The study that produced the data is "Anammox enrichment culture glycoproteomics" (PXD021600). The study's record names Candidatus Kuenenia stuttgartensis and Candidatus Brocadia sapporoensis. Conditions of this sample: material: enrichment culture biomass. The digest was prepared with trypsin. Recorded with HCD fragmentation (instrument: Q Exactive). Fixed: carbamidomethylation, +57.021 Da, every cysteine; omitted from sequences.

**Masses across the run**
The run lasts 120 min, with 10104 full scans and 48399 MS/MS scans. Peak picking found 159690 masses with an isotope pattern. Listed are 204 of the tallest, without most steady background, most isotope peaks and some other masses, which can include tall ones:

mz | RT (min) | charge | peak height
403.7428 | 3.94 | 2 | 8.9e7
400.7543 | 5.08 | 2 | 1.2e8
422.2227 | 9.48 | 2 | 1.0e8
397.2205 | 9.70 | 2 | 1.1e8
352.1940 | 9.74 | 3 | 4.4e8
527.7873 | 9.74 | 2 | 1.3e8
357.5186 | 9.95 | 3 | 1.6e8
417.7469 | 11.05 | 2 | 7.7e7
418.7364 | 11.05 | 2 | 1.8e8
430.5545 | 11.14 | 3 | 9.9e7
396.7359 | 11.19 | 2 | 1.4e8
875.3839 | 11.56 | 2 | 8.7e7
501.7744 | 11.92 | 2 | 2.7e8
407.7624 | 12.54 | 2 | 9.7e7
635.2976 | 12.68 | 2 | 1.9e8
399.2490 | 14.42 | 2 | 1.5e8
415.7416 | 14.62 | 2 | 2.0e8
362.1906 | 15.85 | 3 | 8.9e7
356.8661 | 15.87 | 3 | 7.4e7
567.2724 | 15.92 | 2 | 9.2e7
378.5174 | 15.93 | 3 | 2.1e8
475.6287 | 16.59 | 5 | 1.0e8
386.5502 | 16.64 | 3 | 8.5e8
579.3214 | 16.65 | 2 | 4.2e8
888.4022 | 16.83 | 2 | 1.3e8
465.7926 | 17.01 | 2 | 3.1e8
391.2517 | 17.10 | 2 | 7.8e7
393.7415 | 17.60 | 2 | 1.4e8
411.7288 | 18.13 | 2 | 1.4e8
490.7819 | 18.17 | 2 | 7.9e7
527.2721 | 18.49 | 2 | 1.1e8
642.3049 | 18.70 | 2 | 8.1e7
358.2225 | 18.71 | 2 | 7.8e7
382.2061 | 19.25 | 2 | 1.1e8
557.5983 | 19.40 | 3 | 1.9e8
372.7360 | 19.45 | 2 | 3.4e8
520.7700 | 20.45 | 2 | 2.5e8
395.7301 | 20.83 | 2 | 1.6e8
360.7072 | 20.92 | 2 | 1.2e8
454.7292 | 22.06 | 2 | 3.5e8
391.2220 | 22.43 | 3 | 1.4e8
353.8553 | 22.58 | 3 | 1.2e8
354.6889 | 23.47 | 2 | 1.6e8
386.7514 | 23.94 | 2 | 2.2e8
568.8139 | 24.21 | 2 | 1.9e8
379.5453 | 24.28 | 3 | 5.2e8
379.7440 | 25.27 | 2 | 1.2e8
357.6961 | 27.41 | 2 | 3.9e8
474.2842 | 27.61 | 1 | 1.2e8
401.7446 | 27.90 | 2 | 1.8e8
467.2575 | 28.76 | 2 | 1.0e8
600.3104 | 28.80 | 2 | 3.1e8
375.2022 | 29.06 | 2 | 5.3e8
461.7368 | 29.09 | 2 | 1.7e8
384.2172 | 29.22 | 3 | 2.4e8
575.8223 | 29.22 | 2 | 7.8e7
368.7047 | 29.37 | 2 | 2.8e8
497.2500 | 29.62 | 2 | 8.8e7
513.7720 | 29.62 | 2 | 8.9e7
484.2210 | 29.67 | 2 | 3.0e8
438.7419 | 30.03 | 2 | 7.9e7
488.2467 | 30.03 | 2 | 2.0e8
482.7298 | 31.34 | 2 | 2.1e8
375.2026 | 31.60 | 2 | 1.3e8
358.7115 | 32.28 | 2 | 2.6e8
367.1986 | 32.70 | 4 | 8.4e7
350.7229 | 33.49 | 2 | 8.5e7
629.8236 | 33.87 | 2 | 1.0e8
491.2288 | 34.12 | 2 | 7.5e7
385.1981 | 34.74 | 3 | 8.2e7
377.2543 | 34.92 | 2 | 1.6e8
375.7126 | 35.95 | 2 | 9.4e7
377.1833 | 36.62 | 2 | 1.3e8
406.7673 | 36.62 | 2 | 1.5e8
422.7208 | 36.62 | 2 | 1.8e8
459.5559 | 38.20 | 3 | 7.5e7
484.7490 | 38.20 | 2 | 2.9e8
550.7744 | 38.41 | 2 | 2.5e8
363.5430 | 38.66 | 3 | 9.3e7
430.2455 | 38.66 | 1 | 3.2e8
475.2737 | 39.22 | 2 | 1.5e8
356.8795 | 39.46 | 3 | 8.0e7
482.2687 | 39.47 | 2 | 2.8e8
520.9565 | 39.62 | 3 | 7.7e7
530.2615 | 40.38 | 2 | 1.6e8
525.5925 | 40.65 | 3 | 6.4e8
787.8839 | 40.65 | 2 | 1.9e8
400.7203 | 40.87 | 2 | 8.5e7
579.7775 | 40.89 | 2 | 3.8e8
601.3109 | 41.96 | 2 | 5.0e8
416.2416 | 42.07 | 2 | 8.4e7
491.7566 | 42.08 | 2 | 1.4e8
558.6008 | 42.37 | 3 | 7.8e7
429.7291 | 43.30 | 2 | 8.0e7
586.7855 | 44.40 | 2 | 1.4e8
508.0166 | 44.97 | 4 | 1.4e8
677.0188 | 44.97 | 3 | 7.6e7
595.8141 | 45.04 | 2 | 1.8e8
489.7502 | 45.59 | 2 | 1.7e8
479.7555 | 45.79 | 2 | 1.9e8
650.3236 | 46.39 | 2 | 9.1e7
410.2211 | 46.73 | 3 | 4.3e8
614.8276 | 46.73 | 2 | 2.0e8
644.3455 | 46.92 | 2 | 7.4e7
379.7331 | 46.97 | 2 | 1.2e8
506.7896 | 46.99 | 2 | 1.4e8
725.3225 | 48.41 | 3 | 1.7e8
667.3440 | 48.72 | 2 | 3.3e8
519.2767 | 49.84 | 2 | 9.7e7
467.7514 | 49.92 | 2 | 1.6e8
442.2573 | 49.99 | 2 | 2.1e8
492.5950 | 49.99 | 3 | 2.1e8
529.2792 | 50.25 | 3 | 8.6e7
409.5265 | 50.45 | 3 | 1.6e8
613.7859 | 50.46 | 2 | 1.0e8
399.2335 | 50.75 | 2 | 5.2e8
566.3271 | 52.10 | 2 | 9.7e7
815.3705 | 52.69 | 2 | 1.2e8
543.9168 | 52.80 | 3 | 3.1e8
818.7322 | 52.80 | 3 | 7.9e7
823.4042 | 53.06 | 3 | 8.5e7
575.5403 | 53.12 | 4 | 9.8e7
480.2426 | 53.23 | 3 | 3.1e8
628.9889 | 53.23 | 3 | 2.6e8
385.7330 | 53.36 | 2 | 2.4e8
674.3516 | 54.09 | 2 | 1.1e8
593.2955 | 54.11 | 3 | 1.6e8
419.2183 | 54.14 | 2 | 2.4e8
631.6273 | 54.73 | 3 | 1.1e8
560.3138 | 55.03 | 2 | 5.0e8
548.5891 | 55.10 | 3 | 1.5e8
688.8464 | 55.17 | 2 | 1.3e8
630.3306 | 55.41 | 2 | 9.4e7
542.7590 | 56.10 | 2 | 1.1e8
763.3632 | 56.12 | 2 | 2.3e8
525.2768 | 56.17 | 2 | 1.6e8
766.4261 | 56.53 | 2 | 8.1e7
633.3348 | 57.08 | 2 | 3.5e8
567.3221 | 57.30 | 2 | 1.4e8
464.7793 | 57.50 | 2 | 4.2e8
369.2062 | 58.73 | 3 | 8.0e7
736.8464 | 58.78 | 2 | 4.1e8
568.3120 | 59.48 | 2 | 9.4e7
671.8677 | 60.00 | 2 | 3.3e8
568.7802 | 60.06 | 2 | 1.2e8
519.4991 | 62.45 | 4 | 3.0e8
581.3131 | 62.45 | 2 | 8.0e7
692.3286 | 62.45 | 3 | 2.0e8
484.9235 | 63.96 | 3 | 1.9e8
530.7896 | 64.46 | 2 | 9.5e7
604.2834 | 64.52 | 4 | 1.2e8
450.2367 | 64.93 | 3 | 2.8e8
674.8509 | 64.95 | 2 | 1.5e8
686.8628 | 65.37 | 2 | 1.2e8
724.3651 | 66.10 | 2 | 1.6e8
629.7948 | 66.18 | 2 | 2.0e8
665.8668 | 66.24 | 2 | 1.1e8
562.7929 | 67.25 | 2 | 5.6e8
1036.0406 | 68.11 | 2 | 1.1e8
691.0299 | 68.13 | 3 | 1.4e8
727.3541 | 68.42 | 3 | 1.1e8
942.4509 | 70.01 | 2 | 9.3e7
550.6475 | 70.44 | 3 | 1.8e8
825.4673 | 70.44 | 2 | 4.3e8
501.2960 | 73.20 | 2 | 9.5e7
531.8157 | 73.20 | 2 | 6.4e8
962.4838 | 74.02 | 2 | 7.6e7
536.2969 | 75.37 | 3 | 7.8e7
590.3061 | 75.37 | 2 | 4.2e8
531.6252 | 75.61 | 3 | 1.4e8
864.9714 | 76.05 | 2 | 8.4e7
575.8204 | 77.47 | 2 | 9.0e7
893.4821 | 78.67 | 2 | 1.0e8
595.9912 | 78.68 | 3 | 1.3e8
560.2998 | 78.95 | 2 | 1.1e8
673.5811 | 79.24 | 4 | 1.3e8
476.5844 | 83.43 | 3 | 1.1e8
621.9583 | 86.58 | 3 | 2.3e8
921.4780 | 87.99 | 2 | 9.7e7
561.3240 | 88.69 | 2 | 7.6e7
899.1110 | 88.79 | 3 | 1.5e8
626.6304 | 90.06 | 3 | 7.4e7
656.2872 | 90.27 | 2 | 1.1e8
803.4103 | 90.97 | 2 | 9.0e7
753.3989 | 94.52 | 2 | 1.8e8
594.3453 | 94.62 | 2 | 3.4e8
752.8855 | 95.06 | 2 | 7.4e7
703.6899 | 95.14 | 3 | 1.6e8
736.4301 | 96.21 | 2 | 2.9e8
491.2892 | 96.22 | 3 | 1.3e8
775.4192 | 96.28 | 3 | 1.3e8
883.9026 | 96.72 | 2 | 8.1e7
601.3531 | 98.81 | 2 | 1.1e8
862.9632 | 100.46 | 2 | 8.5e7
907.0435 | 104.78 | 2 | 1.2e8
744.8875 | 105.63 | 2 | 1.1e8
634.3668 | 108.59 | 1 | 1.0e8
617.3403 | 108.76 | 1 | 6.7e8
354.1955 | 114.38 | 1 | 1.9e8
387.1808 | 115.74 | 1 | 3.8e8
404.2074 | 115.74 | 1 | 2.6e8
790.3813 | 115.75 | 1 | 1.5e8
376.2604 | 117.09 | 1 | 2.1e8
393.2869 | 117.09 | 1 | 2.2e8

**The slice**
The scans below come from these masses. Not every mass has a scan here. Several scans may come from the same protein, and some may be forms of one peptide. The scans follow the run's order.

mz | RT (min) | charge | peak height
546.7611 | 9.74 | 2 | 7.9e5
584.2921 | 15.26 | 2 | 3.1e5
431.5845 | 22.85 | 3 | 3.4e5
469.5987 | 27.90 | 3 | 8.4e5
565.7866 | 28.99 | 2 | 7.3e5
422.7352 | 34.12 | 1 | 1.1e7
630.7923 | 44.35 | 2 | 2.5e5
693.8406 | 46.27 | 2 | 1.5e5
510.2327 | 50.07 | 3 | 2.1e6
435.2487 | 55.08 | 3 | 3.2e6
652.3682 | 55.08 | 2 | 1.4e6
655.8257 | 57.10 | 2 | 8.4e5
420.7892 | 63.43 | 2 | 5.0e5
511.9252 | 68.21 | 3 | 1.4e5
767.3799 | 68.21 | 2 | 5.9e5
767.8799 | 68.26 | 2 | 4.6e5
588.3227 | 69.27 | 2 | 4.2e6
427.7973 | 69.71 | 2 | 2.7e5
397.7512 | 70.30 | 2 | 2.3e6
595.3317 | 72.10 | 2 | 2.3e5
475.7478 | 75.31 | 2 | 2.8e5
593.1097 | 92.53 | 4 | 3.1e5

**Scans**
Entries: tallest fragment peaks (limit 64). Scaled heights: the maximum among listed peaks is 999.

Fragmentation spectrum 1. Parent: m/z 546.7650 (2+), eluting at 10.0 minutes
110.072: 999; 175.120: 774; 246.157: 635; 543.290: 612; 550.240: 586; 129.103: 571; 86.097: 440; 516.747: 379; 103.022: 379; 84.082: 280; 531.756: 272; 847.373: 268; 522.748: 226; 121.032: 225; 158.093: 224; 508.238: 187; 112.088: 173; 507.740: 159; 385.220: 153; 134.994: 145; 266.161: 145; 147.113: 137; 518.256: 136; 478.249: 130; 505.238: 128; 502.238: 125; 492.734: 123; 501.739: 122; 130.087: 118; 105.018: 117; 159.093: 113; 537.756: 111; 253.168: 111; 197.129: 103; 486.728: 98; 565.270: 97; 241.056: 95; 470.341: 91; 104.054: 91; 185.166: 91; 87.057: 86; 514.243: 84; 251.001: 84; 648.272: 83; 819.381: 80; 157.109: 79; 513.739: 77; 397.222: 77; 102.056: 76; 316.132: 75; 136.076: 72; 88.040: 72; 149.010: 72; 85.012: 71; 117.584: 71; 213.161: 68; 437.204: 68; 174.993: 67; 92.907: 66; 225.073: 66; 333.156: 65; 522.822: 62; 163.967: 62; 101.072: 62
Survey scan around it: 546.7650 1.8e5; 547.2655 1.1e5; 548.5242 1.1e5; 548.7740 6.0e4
Leading candidate: no peptide assigned

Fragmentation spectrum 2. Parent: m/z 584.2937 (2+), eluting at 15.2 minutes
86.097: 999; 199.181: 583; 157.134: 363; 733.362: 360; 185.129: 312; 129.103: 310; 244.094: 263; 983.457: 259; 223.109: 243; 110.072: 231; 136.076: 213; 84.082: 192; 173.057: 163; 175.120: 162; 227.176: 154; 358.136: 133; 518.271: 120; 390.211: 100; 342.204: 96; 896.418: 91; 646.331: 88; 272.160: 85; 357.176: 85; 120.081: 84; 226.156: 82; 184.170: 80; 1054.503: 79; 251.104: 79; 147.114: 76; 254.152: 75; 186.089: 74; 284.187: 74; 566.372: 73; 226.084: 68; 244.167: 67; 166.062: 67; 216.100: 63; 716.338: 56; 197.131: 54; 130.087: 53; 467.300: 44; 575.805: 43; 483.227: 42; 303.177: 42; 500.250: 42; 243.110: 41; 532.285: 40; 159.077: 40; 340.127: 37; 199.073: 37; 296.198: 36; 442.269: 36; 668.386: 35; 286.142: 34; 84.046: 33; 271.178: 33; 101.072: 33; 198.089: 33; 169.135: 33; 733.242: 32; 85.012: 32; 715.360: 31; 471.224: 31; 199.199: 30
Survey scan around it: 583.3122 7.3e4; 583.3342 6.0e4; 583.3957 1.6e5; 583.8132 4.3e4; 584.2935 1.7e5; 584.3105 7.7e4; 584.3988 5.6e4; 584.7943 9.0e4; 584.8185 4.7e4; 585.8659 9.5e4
Leading candidate: LASYSQQSQR (confidence 99%)
Fragment annotation:
84.05 Q-NH3 immonium
86.10 L/I immonium
101.07 Q immonium
136.08 Y immonium
157.13 a2
159.08 AS internal
175.12 y1
185.13 b2
198.09 SQ-H2O internal
216.10 SQ internal
223.11 SY-CO internal
244.17 a3
251.10 SY internal
254.15 b3-H2O
272.16 b3
303.18 y2
390.21 y3
483.23 y8-H2O 2+
518.27 y4
646.33 y5
716.34 y6-NH3
733.36 y6
896.42 y7
983.46 y8
1054.50 y9

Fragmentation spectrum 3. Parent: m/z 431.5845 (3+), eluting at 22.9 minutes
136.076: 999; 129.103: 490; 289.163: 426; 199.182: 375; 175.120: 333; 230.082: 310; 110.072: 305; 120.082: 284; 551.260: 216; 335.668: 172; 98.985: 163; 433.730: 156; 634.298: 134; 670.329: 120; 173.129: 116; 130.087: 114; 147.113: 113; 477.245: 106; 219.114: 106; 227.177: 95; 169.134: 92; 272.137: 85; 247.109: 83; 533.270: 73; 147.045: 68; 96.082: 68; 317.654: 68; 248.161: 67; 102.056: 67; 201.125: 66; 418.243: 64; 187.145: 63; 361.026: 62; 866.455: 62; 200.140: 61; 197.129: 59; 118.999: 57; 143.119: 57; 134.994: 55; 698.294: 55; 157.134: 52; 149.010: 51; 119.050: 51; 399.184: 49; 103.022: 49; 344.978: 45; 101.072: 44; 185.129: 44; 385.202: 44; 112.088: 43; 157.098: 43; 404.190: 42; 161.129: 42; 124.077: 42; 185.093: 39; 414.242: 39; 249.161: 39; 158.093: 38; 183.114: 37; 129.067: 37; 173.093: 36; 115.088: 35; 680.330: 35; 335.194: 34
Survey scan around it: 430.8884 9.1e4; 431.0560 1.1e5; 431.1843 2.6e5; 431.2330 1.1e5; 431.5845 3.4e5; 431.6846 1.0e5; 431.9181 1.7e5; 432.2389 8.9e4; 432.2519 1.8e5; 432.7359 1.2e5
Leading candidate: LIISPVHDKDR (confidence 99%)
Fragment annotation:
110.07 H immonium
112.09 R-NH3 immonium
158.09 y1-NH3
175.12 y1
199.18 a2
227.18 b2
272.14 y2-H2O
335.67 y5 2+
385.20 y6 2+
418.24 y3
433.73 y7 2+
477.25 y8 2+
533.27 y4
670.33 y5
866.46 y7

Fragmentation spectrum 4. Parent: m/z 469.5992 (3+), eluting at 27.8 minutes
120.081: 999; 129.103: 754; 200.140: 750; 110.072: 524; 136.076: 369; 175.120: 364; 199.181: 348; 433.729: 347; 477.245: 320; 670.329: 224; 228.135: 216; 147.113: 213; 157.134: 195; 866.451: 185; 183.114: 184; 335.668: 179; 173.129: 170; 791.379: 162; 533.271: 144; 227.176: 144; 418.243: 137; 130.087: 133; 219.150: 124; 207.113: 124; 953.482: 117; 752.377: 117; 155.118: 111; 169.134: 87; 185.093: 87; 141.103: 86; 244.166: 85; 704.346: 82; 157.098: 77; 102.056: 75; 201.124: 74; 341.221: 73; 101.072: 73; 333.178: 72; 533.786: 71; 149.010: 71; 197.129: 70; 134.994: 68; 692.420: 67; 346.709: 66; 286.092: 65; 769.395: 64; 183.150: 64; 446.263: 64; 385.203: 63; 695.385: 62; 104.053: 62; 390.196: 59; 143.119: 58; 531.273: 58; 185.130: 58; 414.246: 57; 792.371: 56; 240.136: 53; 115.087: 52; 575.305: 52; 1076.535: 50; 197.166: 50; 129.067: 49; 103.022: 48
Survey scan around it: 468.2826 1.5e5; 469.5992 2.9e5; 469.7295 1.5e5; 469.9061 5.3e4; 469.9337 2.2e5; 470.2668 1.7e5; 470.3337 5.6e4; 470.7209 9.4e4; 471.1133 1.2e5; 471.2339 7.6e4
Compared with scan 3, the neutral mass is about 114.04 Da heavier. Recurring here: scan 3's y3, y4, y5, y5 2+, y6 2+, y7, y7 2+ and y8 2+. Shifted by that mass: that scan's b2 to 341.22 (b3 here).
Leading candidate: NLIISPVHDKDR (confidence 99%)
Fragment annotation:
110.07 H immonium
175.12 y1
200.14 a2
228.14 b2
335.67 y5 2+
341.22 b3
385.20 y6 2+
418.24 y3
433.73 y7 2+
477.25 y8 2+
533.27 y4
533.79 y9 2+
670.33 y5
752.38 y6-NH3
769.40 y6
866.45 y7
953.48 y8

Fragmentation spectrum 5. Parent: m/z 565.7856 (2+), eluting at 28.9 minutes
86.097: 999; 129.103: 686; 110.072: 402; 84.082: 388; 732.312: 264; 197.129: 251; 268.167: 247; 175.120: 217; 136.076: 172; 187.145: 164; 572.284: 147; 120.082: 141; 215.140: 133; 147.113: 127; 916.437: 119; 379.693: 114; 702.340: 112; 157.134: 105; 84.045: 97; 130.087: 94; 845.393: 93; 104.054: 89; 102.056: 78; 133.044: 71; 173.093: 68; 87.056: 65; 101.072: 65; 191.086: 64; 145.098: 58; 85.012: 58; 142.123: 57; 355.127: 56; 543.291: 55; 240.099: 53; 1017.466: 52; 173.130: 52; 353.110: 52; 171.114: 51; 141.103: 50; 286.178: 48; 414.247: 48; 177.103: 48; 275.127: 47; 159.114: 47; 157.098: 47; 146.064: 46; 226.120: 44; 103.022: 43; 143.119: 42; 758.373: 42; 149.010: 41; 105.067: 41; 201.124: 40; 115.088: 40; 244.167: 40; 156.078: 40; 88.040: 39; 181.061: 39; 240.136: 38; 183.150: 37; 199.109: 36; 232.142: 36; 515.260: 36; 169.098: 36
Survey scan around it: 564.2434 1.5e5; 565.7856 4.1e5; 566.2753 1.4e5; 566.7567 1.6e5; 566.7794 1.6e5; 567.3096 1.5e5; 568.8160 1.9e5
Leading candidate: ITAICGPQDR (confidence 99%)
Fragment annotation:
84.05 Q-NH3 immonium
86.10 L/I immonium
88.04 D immonium
101.07 Q immonium
133.04 C(cam) immonium
175.12 y1
187.15 a2
197.13 b2-H2O
215.14 b2
268.17 b3-H2O
286.18 b3
515.26 y4
572.28 y5
732.31 y6
845.39 y7
916.44 y8

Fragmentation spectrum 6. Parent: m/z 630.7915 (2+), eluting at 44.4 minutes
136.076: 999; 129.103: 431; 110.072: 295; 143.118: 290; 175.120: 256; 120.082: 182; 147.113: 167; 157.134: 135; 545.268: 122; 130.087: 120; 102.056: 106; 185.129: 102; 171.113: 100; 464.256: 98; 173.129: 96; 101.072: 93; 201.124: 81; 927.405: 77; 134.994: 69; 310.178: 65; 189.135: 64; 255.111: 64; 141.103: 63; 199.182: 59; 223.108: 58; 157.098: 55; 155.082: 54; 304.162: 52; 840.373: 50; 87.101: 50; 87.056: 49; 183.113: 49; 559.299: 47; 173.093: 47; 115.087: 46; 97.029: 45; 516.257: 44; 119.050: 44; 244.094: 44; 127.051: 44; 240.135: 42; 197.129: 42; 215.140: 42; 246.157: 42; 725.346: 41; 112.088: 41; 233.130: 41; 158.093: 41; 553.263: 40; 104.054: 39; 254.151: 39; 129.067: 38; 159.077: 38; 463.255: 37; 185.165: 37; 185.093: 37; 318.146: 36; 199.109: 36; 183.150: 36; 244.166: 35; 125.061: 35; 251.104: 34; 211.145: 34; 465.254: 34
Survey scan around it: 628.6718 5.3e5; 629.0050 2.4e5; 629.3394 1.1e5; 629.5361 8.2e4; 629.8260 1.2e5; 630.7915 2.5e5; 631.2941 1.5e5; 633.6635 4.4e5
Leading candidate: GLYSDATNEYK (confidence 99%)
Fragment annotation:
87.06 N immonium
102.06 E immonium
129.10 y1-H2O
130.09 y1-NH3
136.08 Y immonium
143.12 a2
147.11 y1
171.11 b2
310.18 y2
553.26 y4
725.35 y6
840.37 y7
927.41 y8

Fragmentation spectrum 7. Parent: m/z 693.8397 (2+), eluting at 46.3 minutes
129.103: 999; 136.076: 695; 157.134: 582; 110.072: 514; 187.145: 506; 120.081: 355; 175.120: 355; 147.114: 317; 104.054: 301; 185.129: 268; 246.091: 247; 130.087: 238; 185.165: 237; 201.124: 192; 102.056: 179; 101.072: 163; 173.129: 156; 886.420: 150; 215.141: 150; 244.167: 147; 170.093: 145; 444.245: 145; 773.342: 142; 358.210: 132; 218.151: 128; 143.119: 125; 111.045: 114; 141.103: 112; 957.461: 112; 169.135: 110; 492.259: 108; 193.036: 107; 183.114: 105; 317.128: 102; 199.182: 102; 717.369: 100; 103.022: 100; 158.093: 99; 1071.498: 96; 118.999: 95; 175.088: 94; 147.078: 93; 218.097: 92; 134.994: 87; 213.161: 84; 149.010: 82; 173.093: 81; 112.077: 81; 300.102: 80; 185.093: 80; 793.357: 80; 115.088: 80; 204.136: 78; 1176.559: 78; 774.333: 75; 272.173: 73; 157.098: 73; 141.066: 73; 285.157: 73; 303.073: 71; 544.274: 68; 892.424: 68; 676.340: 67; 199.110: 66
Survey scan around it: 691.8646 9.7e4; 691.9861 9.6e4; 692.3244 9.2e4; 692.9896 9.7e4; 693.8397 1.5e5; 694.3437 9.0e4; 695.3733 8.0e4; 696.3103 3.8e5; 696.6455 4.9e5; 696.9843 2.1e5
Leading candidate: AIMNALNDADNPK (confidence 99%)
Fragment annotation:
104.05 M immonium
129.10 y1-H2O
130.09 y1-NH3
147.11 y1
157.13 a2
185.13 b2
244.17 y2
317.13 MNA internal
358.21 y3
544.27 y5
773.34 y7
886.42 y8
957.46 y9
1071.50 y10

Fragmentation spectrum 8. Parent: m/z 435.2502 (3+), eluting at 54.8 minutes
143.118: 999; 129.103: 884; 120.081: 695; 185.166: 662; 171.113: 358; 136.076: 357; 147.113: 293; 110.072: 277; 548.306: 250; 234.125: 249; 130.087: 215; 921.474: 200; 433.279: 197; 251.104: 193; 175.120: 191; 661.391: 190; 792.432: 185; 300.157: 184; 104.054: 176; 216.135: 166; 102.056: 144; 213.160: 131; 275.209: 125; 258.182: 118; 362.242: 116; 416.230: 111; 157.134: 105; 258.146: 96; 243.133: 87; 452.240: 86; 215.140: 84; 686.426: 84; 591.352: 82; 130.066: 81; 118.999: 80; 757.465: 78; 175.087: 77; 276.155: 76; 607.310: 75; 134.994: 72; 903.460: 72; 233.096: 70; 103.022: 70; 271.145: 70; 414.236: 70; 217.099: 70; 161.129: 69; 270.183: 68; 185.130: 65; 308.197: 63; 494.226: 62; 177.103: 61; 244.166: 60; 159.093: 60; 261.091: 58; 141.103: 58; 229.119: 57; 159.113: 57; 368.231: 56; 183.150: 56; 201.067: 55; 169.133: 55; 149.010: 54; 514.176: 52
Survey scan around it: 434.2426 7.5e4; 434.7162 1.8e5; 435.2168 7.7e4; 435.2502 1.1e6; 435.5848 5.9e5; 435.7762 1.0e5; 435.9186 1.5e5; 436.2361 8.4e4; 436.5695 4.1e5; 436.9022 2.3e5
Leading candidate: IVGIEMLDASKK (confidence 99%)
Fragment annotation:
102.06 E immonium
104.05 M immonium
129.10 y1-H2O
130.09 y1-NH3
147.11 y1
185.17 a2
213.16 b2
258.18 y2-NH3
270.18 b3
275.21 y2
300.16 GIE internal
362.24 y3
433.28 y4
452.24 y8-H2O 2+
548.31 y5
661.39 y6
792.43 y7
903.46 y8-H2O
921.47 y8

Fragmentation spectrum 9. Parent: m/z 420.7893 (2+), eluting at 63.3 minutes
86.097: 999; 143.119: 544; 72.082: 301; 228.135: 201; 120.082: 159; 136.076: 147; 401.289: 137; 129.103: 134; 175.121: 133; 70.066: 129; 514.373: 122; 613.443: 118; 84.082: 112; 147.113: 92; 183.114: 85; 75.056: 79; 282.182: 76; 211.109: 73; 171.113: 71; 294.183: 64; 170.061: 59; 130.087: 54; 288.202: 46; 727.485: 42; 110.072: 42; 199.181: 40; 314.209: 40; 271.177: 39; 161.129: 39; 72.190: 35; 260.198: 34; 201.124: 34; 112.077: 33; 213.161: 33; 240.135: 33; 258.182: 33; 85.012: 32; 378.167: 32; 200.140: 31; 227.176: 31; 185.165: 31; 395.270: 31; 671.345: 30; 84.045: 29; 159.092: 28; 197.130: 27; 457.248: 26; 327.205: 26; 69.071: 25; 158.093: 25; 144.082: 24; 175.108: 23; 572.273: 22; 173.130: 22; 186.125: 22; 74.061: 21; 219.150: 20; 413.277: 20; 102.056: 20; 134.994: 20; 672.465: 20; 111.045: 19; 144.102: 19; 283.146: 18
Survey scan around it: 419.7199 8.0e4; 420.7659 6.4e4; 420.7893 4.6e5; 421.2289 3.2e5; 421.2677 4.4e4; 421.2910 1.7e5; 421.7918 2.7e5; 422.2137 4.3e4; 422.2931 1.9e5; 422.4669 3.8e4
Leading candidate: LNVLLLR (confidence 99%)
Fragment annotation:
72.08 V immonium
86.10 L/I immonium
158.09 y1-NH3
175.12 y1
185.17 VL-CO internal
199.18 LL-CO internal
200.14 a2
211.11 b2-NH3
213.16 VL internal
227.18 LL internal
228.14 b2
271.18 y2-NH3
288.20 y2
327.21 b3
401.29 y3
514.37 y4
613.44 y5
727.49 y6

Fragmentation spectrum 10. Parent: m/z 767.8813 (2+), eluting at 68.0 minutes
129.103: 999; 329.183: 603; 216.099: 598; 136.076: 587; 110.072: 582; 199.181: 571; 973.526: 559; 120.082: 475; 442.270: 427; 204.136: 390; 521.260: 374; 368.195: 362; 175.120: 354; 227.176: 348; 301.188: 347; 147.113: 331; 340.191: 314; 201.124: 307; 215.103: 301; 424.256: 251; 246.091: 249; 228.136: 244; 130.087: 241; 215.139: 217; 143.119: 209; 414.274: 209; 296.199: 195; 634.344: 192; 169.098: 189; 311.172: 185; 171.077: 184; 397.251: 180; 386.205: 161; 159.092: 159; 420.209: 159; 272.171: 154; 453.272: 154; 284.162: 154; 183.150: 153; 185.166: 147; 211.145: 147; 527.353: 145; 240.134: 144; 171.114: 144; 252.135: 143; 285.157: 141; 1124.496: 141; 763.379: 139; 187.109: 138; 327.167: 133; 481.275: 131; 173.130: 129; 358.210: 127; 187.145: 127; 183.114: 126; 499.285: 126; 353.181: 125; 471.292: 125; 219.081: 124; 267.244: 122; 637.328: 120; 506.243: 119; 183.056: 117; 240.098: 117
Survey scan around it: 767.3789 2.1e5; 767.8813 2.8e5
Leading candidate: VDMNTPLEITTDGK as its M+1 isotope (confidence 98%)
Fragment annotation:
129.10 y1-H2O
130.09 y1-NH3
147.11 y1
187.11 a2
204.14 y2
215.10 b2
420.21 y4
521.26 y5
634.34 y6
763.38 y7
973.53 y9

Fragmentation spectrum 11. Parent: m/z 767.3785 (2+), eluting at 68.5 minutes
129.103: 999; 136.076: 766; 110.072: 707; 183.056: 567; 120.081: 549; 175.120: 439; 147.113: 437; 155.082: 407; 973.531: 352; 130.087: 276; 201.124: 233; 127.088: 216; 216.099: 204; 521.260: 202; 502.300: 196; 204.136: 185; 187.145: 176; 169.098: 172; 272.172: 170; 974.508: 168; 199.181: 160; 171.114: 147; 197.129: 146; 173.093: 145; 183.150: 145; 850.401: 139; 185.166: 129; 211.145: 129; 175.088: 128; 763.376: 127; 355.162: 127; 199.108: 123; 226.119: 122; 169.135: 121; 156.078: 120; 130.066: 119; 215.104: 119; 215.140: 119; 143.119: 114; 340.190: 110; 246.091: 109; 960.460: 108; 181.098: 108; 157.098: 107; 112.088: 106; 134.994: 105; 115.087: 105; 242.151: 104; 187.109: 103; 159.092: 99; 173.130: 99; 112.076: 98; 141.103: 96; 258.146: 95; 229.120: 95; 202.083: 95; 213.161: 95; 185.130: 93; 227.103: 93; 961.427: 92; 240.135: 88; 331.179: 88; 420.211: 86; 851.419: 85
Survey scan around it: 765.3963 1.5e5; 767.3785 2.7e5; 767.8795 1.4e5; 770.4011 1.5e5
Leading candidate: VDMNTPLEITTDGK (confidence 90%)
Fragment annotation:
129.10 y1-H2O
130.09 y1-NH3
147.11 y1
187.11 a2
204.14 y2
215.10 b2
420.21 y4
521.26 y5
973.53 y9

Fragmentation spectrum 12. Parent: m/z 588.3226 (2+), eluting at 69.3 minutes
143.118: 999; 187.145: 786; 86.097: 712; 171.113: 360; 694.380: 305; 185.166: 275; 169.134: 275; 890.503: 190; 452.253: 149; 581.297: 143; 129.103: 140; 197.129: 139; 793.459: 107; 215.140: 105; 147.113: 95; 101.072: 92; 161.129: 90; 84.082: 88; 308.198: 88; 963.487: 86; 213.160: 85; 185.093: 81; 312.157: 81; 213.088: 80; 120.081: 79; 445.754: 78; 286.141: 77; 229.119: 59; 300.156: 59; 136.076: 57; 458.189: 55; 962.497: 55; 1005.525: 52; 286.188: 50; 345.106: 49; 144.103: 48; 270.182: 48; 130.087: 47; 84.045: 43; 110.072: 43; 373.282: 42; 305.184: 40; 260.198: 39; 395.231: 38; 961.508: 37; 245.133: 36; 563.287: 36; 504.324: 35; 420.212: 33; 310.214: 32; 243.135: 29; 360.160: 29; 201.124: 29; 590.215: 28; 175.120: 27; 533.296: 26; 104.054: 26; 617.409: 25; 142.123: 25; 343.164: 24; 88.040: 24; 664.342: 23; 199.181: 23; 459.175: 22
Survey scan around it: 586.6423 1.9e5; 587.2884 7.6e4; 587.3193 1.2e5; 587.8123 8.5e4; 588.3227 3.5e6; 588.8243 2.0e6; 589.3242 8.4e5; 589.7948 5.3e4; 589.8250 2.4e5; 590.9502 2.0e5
Against scan 8, this peptide measures about 128.10 Da lighter. The peaks in common include that scan's b2, b3 and y1. Shifted by that mass: that scan's y4 to 305.18 (y3 here), y5 to 420.21 (y4 here), y6 to 533.30 (y5 here), y7 to 664.34 (y6 here).
Leading candidate: IVGIEMLDASK (confidence 99%)
Fragment annotation:
84.05 E-H2O immonium
84.08 K-NH3 immonium
86.10 L/I immonium
88.04 D immonium
104.05 M immonium
129.10 y1-H2O
130.09 y1-NH3
147.11 y1
185.17 a2
213.16 b2
270.18 b3
300.16 GIE internal
305.18 y3
360.16 MLD internal
420.21 y4
533.30 y5
664.34 y6
963.49 y9

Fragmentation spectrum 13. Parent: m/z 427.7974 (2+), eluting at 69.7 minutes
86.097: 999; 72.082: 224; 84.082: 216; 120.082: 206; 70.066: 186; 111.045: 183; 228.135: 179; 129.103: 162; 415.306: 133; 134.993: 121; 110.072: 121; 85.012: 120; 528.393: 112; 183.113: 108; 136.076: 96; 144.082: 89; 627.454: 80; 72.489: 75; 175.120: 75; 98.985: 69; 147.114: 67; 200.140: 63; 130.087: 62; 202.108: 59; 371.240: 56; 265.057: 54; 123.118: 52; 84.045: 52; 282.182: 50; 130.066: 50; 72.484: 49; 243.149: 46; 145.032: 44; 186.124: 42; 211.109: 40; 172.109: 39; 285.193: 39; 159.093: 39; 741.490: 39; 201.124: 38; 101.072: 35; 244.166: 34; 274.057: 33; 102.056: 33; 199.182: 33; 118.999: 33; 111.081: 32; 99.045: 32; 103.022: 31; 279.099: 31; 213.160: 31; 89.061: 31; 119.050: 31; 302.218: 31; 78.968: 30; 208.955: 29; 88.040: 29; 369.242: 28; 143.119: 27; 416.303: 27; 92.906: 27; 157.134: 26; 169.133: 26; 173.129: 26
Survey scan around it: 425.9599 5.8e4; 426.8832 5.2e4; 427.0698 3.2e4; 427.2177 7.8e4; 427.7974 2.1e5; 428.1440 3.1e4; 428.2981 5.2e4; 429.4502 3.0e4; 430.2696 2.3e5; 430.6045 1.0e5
Compared with scan 9, the neutral mass is about 14.02 Da heavier. Shared peaks include that scan's b2. Shifted by that mass: scan 9's y2 to 302.22, y3 to 415.31, y4 to 528.39, y5 to 627.45, y6 to 741.49.
Leading candidate: LNVLLLR[+14.0157] (confidence 85%)
Fragment annotation:
72.08 V immonium
86.10 L/I immonium
172.11 y1-NH3
200.14 a2
211.11 b2-NH3
228.14 b2
285.19 y2-NH3
302.22 y2
415.31 y3
528.39 y4
627.45 y5
741.49 y6

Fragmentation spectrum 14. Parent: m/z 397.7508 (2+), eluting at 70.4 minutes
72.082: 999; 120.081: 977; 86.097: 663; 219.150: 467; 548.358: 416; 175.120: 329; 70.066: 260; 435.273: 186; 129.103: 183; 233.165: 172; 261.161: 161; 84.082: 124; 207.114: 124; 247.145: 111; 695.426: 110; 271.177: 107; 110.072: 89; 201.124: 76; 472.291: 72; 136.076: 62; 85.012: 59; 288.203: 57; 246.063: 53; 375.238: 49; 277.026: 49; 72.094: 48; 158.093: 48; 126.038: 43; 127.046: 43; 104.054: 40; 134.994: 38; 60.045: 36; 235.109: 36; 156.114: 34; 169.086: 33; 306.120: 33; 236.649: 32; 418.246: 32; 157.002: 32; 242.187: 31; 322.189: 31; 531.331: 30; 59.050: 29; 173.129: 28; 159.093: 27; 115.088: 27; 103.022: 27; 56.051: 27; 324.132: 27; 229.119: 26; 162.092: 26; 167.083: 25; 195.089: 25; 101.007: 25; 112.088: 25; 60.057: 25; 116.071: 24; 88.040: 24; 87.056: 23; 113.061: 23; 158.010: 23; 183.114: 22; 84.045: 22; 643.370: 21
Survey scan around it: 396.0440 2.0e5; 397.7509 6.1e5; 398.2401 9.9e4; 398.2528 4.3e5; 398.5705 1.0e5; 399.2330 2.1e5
Leading candidate: no peptide assigned

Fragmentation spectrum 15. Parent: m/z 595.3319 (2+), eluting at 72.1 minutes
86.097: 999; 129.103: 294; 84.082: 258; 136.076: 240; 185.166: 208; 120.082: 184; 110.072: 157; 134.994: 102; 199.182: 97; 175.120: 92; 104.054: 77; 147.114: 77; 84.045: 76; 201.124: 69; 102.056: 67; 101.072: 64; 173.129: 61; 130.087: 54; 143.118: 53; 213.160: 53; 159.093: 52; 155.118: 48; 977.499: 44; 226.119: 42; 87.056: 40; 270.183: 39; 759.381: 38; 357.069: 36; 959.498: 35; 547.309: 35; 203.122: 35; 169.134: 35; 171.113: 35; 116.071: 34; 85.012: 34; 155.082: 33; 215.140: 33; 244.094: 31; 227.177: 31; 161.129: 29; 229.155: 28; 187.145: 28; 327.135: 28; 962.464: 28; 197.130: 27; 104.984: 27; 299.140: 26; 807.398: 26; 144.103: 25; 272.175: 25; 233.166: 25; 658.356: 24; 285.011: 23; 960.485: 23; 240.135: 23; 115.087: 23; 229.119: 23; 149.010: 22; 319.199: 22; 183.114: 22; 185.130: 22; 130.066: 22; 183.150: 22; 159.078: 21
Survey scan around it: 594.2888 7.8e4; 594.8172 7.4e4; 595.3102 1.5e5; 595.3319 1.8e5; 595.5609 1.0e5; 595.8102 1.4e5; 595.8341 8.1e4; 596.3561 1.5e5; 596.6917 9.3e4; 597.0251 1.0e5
Leading candidate: unknown

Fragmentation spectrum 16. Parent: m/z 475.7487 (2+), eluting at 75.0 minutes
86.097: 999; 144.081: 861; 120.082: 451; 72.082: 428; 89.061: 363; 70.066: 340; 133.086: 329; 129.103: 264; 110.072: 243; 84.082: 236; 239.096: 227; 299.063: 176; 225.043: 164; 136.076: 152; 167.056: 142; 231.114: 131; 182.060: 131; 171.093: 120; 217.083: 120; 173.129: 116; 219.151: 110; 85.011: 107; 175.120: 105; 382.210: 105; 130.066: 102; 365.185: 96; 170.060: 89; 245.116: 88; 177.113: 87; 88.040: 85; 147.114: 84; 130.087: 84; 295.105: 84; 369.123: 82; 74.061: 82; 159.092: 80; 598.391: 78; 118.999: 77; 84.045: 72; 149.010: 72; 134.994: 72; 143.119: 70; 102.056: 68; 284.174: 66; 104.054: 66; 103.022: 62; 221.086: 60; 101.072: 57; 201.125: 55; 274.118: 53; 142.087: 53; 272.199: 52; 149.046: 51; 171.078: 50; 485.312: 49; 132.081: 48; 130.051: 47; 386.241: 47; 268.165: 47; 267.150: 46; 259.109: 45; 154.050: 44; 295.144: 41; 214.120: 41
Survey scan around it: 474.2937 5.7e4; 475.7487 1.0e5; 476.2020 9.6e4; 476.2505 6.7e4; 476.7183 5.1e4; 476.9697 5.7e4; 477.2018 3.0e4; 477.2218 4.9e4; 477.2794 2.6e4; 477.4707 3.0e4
Leading candidate: unidentified

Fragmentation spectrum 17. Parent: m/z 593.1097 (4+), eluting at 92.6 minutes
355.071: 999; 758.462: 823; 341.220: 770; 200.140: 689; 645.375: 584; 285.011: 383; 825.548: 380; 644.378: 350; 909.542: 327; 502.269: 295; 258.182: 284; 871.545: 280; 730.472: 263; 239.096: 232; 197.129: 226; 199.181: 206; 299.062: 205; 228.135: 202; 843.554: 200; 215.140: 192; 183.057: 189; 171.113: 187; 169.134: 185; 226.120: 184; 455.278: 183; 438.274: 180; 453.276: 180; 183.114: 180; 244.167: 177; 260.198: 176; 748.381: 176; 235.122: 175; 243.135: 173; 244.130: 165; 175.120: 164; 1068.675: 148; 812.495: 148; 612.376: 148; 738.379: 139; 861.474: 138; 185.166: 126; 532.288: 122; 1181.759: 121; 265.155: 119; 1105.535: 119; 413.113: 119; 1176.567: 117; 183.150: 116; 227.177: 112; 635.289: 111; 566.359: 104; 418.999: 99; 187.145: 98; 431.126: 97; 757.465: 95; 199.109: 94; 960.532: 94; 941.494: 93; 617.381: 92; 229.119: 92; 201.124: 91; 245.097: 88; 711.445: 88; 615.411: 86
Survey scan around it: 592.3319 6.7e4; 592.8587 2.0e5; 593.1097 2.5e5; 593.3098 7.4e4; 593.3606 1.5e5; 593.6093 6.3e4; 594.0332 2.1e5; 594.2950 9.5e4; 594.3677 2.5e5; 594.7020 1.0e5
Leading candidate: NLVPHGNSAALIIDKPILEILK as its M+1 isotope (confidence 85%)
Fragment annotation:
187.15 y3 2+
200.14 a2
228.14 b2
260.20 y2
615.41 y5
825.55 y7
1068.68 y9
1181.76 y10

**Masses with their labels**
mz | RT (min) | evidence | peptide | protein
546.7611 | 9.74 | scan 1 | unknown | -
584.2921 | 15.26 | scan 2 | LASYSQQSQR | thyX
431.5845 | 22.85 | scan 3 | LIISPVHDKDR | SpoVT-AbrB domain-containing protein (Q1Q4D1)
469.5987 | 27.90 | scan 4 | NLIISPVHDKDR | SpoVT-AbrB domain-containing protein (Q1Q4D1)
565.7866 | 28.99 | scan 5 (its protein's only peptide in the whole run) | ITAICGPQDR | FliN (rests on one peptide)
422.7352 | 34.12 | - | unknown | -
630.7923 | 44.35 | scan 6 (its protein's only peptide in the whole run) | GLYSDATNEYK | Uncharacterized protein (Q1PY49) (rests on one peptide)
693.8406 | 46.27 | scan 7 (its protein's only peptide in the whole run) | AIMNALNDADNPK | KasII (rests on one peptide)
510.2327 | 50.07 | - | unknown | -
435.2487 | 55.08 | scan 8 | IVGIEMLDASKK | DUF2283 domain-containing protein (Q1PYU9)
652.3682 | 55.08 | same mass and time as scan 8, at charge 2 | IVGIEMLDASKK | DUF2283 domain-containing protein (Q1PYU9)
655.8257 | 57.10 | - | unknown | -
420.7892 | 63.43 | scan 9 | LNVLLLR | thyX
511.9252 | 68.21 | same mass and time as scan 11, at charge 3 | VDMNTPLEITTDGK | SpoVT-AbrB domain-containing protein (Q1Q4D1)
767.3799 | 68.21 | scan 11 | VDMNTPLEITTDGK | SpoVT-AbrB domain-containing protein (Q1Q4D1)
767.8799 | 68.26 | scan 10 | VDMNTPLEITTDGK as its M+1 isotope | SpoVT-AbrB domain-containing protein (Q1Q4D1)
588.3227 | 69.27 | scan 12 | IVGIEMLDASK | DUF2283 domain-containing protein (Q1PYU9)
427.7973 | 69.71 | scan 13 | LNVLLLR[+14.0157] | thyX
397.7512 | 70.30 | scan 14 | unknown | -
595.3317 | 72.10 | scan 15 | unknown | -
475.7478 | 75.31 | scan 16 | unknown | -
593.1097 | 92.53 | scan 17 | NLVPHGNSAALIIDKPILEILK as its M+1 isotope | SpoVT-AbrB domain-containing protein (Q1Q4D1)

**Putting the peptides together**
- Scans 2, 9 and 13: 2 peptides of Flavin-dependent thymidylate synthase (thyX, Q1PYK6, Kuenenia stuttgartiensis). These scans cover residues 12-18 and 93-102 of its 248 residues.
- Scans 3, 4, 10, 11 and 17: 4 peptides of SpoVT-AbrB domain-containing protein (KSMBR1_0477, Q1Q4D1, Kuenenia stuttgartiensis). These scans cover residues 4-51 of its 75 residues.
- Scans 8 and 12: 2 peptides of DUF2283 domain-containing protein (KsCSTR_10030, Q1PYU9, Kuenenia stuttgartiensis). These scans cover residues 41-52 of its 74 residues.